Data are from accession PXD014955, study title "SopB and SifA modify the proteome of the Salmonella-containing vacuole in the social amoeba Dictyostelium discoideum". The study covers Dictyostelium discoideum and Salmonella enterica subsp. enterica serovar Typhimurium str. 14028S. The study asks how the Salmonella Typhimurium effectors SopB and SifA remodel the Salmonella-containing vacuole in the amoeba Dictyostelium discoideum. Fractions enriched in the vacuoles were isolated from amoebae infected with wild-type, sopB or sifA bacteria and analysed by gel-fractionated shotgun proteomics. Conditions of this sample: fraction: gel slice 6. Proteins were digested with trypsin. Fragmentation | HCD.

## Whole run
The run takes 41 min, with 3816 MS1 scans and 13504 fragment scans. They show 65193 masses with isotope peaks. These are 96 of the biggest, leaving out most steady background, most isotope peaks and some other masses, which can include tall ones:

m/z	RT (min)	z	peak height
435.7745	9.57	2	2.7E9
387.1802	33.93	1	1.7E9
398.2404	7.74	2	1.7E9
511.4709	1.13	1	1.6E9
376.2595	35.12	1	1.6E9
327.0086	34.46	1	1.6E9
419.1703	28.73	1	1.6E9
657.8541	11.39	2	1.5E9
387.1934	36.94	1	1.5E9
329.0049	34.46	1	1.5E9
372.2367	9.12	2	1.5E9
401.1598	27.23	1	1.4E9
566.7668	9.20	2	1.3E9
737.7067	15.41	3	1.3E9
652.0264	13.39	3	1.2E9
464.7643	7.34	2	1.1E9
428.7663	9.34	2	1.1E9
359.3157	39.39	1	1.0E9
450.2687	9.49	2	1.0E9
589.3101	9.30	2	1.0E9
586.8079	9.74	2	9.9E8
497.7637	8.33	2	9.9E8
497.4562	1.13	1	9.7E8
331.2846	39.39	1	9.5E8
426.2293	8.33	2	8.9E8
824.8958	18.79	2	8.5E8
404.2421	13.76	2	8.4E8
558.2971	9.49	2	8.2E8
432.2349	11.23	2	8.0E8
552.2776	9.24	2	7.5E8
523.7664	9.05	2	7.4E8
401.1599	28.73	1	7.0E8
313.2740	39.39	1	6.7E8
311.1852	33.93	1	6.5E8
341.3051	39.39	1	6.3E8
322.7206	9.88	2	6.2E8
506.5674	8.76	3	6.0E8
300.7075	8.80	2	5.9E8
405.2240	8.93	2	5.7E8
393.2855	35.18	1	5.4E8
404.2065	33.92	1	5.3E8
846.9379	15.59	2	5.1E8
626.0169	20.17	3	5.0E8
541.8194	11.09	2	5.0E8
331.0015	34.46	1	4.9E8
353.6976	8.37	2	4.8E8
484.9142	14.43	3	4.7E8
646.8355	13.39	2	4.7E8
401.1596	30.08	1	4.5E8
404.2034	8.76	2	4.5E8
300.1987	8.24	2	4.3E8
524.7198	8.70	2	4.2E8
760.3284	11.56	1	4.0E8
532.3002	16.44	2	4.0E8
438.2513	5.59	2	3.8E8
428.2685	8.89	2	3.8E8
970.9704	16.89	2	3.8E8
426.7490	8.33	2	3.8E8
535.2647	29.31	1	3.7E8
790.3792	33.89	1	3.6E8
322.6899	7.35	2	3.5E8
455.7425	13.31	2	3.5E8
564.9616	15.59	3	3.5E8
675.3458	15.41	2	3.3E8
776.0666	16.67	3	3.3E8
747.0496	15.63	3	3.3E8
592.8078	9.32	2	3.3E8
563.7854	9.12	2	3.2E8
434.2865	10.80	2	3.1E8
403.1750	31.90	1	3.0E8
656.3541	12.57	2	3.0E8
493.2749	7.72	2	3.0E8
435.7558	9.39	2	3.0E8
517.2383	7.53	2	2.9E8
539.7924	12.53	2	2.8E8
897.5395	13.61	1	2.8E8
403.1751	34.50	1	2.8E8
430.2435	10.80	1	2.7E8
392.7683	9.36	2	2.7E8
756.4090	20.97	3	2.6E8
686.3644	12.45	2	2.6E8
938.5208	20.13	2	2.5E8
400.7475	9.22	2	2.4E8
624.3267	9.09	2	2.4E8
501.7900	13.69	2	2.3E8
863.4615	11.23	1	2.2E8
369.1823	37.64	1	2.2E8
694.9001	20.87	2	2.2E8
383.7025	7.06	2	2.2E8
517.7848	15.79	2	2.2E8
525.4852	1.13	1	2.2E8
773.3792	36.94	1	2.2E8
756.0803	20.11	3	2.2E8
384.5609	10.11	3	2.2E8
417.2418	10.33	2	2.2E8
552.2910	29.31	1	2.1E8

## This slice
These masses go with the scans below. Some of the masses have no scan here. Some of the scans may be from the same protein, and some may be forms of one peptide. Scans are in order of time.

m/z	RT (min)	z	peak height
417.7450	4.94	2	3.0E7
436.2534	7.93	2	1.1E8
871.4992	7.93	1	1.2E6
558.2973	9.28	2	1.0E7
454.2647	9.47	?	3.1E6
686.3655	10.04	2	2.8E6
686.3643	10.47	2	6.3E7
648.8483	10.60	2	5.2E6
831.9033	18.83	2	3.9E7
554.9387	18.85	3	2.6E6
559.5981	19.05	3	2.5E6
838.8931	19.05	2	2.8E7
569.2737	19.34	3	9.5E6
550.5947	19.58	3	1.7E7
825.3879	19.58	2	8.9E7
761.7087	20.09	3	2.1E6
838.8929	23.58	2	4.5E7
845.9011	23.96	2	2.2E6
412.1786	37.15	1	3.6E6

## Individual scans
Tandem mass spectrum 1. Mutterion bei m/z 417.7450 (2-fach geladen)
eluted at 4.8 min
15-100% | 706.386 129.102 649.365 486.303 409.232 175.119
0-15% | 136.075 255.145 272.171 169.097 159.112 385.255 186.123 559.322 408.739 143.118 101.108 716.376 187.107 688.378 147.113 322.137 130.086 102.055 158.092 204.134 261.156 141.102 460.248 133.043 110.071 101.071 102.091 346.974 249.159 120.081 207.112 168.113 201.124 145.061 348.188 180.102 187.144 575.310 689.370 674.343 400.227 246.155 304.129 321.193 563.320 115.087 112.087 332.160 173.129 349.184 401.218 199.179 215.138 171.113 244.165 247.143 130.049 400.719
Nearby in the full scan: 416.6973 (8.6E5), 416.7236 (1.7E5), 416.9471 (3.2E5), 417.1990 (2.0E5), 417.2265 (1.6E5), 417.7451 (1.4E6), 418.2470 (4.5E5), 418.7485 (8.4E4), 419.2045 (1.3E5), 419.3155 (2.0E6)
Peak labels: a_1 = 101.108, R-NH3 immonium = 112.087, Y immonium = 136.075, y_1-NH3 = 158.092, b_2-H2O = 168.113, b_2-NH3 = 169.097, y_1 = 175.119, b_2 = 186.123, int TL-CO = 187.144, int TL = 215.138, y_2-NH3 = 255.145, y_2 = 272.171, int GYT-H2O = 304.129, a_3 = 321.193, int GYT = 322.137, b_3-NH3 = 332.160, b_3 = 349.184, y_3 = 385.255, parent-H2O^2 = 408.739, parent-NH3^2 = 409.232, y_4 = 486.303, b_5 = 563.320, y_5 = 649.365, y_6-H2O = 688.378, y_6 = 706.386
First choice: KGYTLPR (prob. 99%)

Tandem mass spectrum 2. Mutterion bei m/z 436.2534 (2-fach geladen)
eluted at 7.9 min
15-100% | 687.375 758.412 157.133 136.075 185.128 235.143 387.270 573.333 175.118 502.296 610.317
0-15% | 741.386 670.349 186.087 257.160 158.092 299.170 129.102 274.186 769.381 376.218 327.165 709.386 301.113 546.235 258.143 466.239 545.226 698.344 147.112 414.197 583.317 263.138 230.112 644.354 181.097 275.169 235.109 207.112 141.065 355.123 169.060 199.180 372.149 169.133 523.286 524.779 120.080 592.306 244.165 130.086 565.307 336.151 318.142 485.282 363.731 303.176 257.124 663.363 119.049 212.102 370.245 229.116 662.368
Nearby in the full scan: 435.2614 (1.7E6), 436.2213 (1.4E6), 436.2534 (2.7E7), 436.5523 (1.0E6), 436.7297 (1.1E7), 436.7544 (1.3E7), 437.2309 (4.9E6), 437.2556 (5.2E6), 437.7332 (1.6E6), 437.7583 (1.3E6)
Peak labels: a_2 = 157.133, y_1-NH3 = 158.092, y_1 = 175.118, b_2 = 185.128, int AN = 186.087, int DI = 229.116, int ANA = 257.124, y_2-NH3 = 257.160, y_2 = 274.186, b_3 = 299.170, int NAD = 301.113, y_3-NH3 = 370.245, int ANAD = 372.149, y_3 = 387.270, int NADI = 414.197, y_4 = 502.296, y_5 = 573.333, y_6-NH3 = 670.349, y_6 = 687.375, y_7-NH3 = 741.386, y_7 = 758.412
First choice: IANADIVR (prob. 99%)

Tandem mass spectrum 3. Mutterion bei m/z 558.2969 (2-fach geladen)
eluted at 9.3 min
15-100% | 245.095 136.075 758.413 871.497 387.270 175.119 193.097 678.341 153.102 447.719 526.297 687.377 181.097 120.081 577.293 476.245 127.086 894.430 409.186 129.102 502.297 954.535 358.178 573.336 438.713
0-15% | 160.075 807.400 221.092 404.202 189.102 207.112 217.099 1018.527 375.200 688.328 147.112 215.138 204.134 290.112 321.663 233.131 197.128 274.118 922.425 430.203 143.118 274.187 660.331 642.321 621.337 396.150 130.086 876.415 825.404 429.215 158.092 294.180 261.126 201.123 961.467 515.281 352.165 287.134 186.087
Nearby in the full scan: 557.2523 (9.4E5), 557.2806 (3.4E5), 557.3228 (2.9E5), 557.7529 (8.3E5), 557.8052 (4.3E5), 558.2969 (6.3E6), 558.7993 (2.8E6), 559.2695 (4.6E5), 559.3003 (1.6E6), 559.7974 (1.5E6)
Against scan 2, the neutral mass is about 244.09 Da heavier. Recurring here: scan 2's y_1, y_2, y_3, y_4, y_5, y_6 and y_7. Moved by the same mass: scan 2's b_2 to 429.215 (b_4 here).
Peak labels: y_1-NH3 = 158.092, y_1 = 175.119, b_2-CH4SO = 181.097, a_2 = 217.099, b_2 = 245.095, y_2 = 274.187, b_3-CH4SO = 294.180, b_3 = 358.178, y_3 = 387.270, b_4 = 429.215, y_4 = 502.297, parent-CH4SO^2 = 526.297, y_5 = 573.336, y_6 = 687.377, y_7 = 758.413, y_8 = 871.497, y_9-CH4SO = 954.535, y_9 = 1018.527
First choice: PM[+15.9949]IANADIVR (prob. 99%)

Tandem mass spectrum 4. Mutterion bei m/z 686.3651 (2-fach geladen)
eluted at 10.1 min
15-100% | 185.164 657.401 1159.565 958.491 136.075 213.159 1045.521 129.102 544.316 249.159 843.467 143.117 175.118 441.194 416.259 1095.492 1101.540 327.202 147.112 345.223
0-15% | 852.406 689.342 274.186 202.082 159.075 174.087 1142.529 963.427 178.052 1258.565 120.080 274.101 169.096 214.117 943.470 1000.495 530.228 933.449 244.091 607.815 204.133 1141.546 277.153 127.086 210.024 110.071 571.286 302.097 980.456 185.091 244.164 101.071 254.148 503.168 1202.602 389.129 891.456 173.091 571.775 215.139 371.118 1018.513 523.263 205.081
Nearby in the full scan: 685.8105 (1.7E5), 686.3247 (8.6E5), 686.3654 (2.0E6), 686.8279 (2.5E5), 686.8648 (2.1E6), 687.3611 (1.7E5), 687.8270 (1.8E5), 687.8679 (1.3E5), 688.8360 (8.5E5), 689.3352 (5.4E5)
Peak labels: Q immonium = 101.071, int NS-CO = 174.087, y_1 = 175.118, a_2 = 185.164, int NS = 202.082, b_2 = 213.159, int VN = 214.117, int DE[+57.0215]-CO = 274.101, y_2 = 274.186, int DE[+57.0215] = 302.097, b_3 = 327.202, y_3 = 345.223, int SDE[+57.0215]-H2O = 371.118, int SDE[+57.0215] = 389.129, y_4 = 416.259, int NSDE[+57.0215] = 503.168, y_9^2 = 523.263, y_5 = 544.316, y_10-H2O^2 = 571.286, y_10-NH3^2 = 571.775, y_6 = 657.401, y_7 = 843.467, y_8 = 958.491, y_9 = 1045.521, y_10-H2O = 1141.546, y_10-NH3 = 1142.529, y_10 = 1159.565
First choice: LVNSDE[+57.0215]IQAAVR (prob. 75%)

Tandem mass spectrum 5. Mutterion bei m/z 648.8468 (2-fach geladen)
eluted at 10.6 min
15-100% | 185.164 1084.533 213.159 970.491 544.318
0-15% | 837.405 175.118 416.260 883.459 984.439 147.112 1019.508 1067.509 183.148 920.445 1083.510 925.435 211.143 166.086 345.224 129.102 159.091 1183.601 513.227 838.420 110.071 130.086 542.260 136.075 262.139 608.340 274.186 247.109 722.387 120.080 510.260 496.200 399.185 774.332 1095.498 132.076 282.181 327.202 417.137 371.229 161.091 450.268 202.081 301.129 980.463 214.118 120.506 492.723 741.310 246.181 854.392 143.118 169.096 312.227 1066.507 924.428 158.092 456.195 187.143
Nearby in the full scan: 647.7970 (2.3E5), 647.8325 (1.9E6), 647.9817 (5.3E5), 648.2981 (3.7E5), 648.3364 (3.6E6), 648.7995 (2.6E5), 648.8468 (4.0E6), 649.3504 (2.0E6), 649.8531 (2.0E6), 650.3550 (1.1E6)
Peak labels: y_1-NH3 = 158.092, y_1 = 175.118, a_2 = 185.164, int NS = 202.081, b_2 = 213.159, int VN = 214.118, y_2 = 274.186, b_3 = 327.202, y_3 = 345.224, y_4 = 416.260, y_5 = 544.318, y_8 = 883.459, y_9 = 970.491, y_10-NH3 = 1067.509, y_10 = 1084.533, y_11 = 1183.601
First choice: LVNSD[-18.0106]EIQAAVR (prob. 55%); LVNSDE[-18.0106]IQAAVR (prob. 35%)
Same sequence; the site is what is uncertain.

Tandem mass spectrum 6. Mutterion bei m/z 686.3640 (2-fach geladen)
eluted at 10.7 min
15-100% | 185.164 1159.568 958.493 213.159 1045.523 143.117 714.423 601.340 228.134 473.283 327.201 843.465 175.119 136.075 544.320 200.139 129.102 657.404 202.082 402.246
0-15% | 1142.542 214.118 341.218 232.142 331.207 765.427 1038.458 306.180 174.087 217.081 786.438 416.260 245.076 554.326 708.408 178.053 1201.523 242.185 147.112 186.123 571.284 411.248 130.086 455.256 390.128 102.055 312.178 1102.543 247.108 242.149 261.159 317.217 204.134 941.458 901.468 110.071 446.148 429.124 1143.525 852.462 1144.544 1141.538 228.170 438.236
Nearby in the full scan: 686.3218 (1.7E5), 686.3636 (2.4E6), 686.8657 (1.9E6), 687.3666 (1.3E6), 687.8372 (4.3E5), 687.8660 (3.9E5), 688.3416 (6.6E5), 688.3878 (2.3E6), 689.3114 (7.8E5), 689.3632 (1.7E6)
Peak labels: -
First choice: unassigned

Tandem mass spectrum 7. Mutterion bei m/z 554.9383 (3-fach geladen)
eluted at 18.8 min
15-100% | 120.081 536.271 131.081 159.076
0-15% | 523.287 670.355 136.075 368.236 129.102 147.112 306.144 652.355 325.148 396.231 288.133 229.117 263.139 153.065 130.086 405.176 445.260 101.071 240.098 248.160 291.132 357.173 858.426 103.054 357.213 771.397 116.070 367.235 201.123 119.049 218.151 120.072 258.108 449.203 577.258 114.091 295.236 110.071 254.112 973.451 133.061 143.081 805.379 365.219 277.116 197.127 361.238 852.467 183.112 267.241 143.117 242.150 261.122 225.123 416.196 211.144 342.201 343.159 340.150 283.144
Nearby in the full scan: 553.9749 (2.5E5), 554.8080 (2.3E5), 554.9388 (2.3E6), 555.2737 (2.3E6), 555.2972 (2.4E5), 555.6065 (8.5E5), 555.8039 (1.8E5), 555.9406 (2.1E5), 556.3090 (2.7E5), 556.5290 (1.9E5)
Peak labels: Q immonium = 101.071, F immonium = 120.081, y_1-H2O = 129.102, y_1-NH3 = 130.086, a_2 = 131.081, y_1 = 147.112, b_2 = 159.076, y_3^2 = 183.112, y_2-NH3 = 201.123, y_2 = 218.151, y_4-NH3^2 = 225.123, int LD = 229.117, int QL = 242.150, int FE[+14.0157]-CO = 263.139, b_3-H2O = 288.133, int FE[+14.0157] = 291.132, b_3 = 306.144, int QLD = 357.173, y_3 = 365.219, b_4 = 449.203, y_5 = 523.287, b_5 = 577.258, y_6-H2O = 652.355, y_6 = 670.355, y_7 = 771.397, b_7 = 805.379, y_8 = 858.426, y_9 = 973.451
First choice: SAFE[+14.0157]QLDSTFGTFAK (prob. 90%)

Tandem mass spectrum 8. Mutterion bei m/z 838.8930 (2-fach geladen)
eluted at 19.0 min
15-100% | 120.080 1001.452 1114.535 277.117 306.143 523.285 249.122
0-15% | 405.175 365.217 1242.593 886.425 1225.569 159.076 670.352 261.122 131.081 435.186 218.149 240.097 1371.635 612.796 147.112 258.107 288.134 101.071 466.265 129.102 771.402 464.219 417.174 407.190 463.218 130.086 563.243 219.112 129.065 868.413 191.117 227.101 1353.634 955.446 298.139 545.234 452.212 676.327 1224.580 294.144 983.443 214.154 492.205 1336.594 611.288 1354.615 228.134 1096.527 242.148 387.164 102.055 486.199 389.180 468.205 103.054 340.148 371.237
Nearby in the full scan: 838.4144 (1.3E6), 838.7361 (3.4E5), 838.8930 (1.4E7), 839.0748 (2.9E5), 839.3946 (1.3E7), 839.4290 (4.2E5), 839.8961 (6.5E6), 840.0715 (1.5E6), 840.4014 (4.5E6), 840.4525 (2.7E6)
Compared with scan 7, the neutral mass is about 13.98 Da heavier. The peaks in common include that scan's b_2, b_3, y_1, y_2, y_3, y_5, y_6 and y_7.
Peak labels: Q immonium = 101.071, E immonium = 102.055, F immonium = 120.080, y_1-H2O = 129.102, y_1-NH3 = 130.086, a_2 = 131.081, y_1 = 147.112, b_2 = 159.076, int AF-CO = 191.117, int QL-CO = 214.154, y_2 = 218.149, int AF = 219.112, int EQ-H2O = 240.097, int QL = 242.148, int TF = 249.122, int EQ = 258.107, int FE = 277.117, b_3-H2O = 288.134, b_3 = 306.143, y_3 = 365.217, int FEQ-H2O = 387.164, int FEQ = 405.175, a_4 = 407.190, b_4-H2O = 417.174, b_4 = 435.186, y_4 = 466.265, y_5 = 523.285, b_5-H2O = 545.234, b_5 = 563.243, y_11-H2O^2 = 612.796, y_6 = 670.352, b_6 = 676.327, y_7 = 771.402, y_8-H2O = 868.413, y_8 = 886.425, y_9-H2O = 983.443, y_9 = 1001.452, y_10-H2O = 1096.527, y_10 = 1114.535, y_11-H2O = 1224.580, y_11-NH3 = 1225.569, y_11 = 1242.593, y_12-H2O = 1353.634, y_12-NH3 = 1354.615, y_12 = 1371.635
First choice: SAFEQLDS[+27.9949]TFGTFAK (prob. 90%)

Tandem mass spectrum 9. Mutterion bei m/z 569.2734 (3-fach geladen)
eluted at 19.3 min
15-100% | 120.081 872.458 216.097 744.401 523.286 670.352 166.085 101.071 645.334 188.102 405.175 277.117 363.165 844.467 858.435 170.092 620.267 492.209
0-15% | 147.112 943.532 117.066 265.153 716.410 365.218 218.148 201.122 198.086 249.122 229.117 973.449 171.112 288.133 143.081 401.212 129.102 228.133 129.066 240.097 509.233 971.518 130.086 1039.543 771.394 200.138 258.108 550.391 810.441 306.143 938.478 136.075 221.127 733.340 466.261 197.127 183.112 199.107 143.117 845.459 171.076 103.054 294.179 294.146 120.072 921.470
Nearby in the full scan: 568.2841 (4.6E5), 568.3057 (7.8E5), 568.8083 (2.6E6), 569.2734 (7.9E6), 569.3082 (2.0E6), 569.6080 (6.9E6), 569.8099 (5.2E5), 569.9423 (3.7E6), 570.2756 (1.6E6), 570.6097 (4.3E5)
Relative to scan 8, this peptide measures about 29.03 Da heavier. Recurring here: that scan's y_1, y_2, y_3, y_4, y_5, y_6 and y_7.
Peak labels: Q immonium = 101.071, a_1 = 117.066, F immonium = 120.081, y_1-H2O = 129.102, y_1-NH3 = 130.086, y_1 = 147.112, y_3^2 = 183.112, a_2 = 188.102, b_2-H2O = 198.086, y_2-H2O = 200.138, y_2-NH3 = 201.122, b_2 = 216.097, y_2 = 218.148, int TF-CO = 221.127, int LD = 229.117, int EQ-H2O = 240.097, int TF = 249.122, int EQ = 258.108, int FE = 277.117, int TFG-H2O = 288.133, int TFG = 306.143, b_3 = 363.165, y_3 = 365.218, int FEQ = 405.175, y_4 = 466.261, b_4 = 492.209, y_5 = 523.286, b_5 = 620.267, y_6 = 670.352, b_6 = 733.340, y_7 = 771.394, y_8 = 858.435, y_9 = 973.449
First choice: [+57.0215]-SAFEQLDSTFGTFAK (prob. 75%)

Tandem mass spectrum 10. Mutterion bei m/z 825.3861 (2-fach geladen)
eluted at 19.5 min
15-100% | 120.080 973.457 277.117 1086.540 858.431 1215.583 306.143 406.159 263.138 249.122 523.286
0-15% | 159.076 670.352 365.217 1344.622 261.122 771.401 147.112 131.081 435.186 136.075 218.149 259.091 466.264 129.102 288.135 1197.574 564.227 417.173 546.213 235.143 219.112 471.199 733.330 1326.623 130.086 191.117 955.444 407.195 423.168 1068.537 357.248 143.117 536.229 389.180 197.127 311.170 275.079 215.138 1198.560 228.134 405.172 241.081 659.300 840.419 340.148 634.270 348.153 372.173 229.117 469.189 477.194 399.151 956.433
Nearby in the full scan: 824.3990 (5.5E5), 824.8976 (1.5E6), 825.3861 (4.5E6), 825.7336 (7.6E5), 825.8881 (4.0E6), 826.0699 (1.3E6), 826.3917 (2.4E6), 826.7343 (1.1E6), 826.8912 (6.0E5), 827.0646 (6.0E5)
Against scan 7, the neutral mass is about 13.04 Da lighter. The peaks in common include that scan's y_1, y_2, y_3, y_5, y_6, y_7, y_8 and y_9. Shifted by that mass: scan 7's b_5 to 564.227.
Peak labels: F immonium = 120.080, y_1-H2O = 129.102, y_1-NH3 = 130.086, a_2 = 131.081, y_1 = 147.112, b_2 = 159.076, int AF-CO = 191.117, y_2 = 218.149, int AF = 219.112, int LD = 229.117, int EQ[+0.9840]-H2O = 241.081, int TF = 249.122, int EQ[+0.9840] = 259.091, int FE = 277.117, b_3-H2O = 288.135, b_3 = 306.143, int AFE = 348.153, y_3 = 365.217, int EQ[+0.9840]L = 372.173, int FEQ[+0.9840] = 406.159, b_4-H2O = 417.173, b_4 = 435.186, y_4 = 466.264, int AFEQ[+0.9840] = 477.194, y_5 = 523.286, a_5 = 536.229, b_5-H2O = 546.213, b_5 = 564.227, b_6-H2O = 659.300, y_6 = 670.352, y_7 = 771.401, y_8-H2O = 840.419, y_8 = 858.431, y_9-H2O = 955.444, y_9-NH3 = 956.433, y_9 = 973.457, y_10-H2O = 1068.537, y_10 = 1086.540, y_11-H2O = 1197.574, y_11-NH3 = 1198.560, y_11 = 1215.583, y_12-H2O = 1326.623, y_12 = 1344.622
First choice: SAFEQ[+0.9840]LDSTFGTFAK (prob. 99%)

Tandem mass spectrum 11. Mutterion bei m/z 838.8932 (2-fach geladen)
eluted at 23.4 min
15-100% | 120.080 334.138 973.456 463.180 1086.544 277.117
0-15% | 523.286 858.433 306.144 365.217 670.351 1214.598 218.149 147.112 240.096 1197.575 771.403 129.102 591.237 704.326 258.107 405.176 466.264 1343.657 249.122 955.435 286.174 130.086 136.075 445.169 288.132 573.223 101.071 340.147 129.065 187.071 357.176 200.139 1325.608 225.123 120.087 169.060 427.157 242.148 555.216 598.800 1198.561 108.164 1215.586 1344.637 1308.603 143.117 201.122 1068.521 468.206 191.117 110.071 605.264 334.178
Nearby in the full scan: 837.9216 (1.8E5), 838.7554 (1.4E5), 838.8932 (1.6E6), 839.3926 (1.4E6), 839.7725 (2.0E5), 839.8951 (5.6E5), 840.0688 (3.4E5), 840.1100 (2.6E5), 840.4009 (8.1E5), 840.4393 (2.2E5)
Same precursor as scan 8, but 4 min later. A modification may sit on another residue here, which would move the fragments between the two sites. Shared peaks include scan 8's y_1, y_2, y_3, y_4, y_5, y_6 and y_7.
Peak labels: Q immonium = 101.071, F immonium = 120.080, y_1-H2O = 129.102, y_1-NH3 = 130.086, y_1 = 147.112, b_2-H2O = 169.060, b_2 = 187.071, y_2-H2O = 200.139, y_2-NH3 = 201.122, y_2 = 218.149, int EQ-H2O = 240.096, int QL = 242.148, int TF = 249.122, int EQ = 258.107, int FE = 277.117, a_3 = 306.144, b_3 = 334.138, int QLD = 357.176, y_3 = 365.217, int FEQ = 405.176, b_4-H2O = 445.169, b_4 = 463.180, y_4 = 466.264, y_5 = 523.286, b_5-H2O = 573.223, b_5 = 591.237, y_11-H2O^2 = 598.800, y_6 = 670.351, b_6 = 704.326, y_7 = 771.403, y_8 = 858.433, y_9 = 973.456, y_10-H2O = 1068.521, y_10 = 1086.544, y_11-NH3 = 1197.575, y_11 = 1214.598
First choice: [+27.9949]-SAFEQLDSTFGTFAK (prob. 75%); S[+27.9949]AFEQLDSTFGTFAK (prob. 10%)
Same sequence; the site is what is uncertain.

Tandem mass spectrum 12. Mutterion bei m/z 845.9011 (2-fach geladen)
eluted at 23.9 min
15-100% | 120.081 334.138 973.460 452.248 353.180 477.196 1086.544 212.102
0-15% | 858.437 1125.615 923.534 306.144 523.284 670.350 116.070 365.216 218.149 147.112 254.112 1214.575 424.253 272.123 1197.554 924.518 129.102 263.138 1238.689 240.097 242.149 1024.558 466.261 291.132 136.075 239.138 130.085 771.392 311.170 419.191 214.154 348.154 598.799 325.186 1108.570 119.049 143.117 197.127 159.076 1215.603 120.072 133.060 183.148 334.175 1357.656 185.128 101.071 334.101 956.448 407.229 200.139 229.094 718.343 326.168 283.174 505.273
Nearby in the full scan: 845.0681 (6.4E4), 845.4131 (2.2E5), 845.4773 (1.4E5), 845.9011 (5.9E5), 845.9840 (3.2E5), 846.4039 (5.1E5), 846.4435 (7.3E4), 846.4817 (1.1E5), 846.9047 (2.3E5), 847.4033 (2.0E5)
Compared with scan 8, the neutral mass is about 14.02 Da heavier. The peaks in common include scan 8's y_1, y_2, y_3, y_4, y_5, y_6 and y_7.
Peak labels: Q immonium = 101.071, F immonium = 120.081, y_1-H2O = 129.102, y_1-NH3 = 130.085, y_1 = 147.112, int GT = 159.076, y_2-H2O = 200.139, int QL-CO = 214.154, y_2 = 218.149, int QL = 242.149, int TFG = 306.144, b_3 = 348.154, y_3 = 365.216, y_4 = 466.261, b_4 = 477.196, y_5-H2O = 505.273, y_5 = 523.284, y_11-H2O^2 = 598.799, y_6 = 670.350, b_6 = 718.343, y_7 = 771.392, y_8 = 858.437, y_9 = 973.460, y_10 = 1086.544
First choice: [+42.0106]-SAFEQLDSTFGTFAK (prob. 65%)

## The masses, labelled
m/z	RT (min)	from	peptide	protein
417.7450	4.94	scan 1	KGYTLPR	rpl4
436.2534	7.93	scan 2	IANADIVR	rpl4
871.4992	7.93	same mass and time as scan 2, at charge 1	IANADIVR	rpl4
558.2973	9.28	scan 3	PM[+15.9949]IANADIVR	rpl4
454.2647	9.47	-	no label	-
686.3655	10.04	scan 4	LVNSDE[+57.0215]IQAAVR (uncertain)	rpl4, if the peptide is right
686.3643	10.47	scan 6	no label	-
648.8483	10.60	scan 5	LVNSD[-18.0106]EIQAAVR (site uncertain)	rpl4
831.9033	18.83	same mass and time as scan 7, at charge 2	SAFE[+14.0157]QLDSTFGTFAK	rpl4
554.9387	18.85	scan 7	SAFE[+14.0157]QLDSTFGTFAK	rpl4
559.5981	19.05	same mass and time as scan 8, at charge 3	SAFEQLDS[+27.9949]TFGTFAK	rpl4
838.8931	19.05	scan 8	SAFEQLDS[+27.9949]TFGTFAK	rpl4
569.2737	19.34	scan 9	[+57.0215]-SAFEQLDSTFGTFAK (uncertain)	rpl4, if the peptide is right
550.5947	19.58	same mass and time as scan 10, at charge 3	SAFEQ[+0.9840]LDSTFGTFAK	rpl4
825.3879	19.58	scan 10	SAFEQ[+0.9840]LDSTFGTFAK	rpl4
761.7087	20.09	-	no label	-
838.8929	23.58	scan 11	[+27.9949]-SAFEQLDSTFGTFAK (site uncertain)	rpl4
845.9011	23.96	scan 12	[+42.0106]-SAFEQLDSTFGTFAK (uncertain)	rpl4, if the peptide is right
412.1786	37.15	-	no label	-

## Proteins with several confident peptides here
- Scans 1, 2, 3, 5, 7, 8, 10 and 11: 5 peptides of Large ribosomal subunit protein uL4 (rpl4, Q54Z69). These scans cover residues 254-268 and 274-302 of its 369 residues. Scans 4, 9 and 12 may belong here too.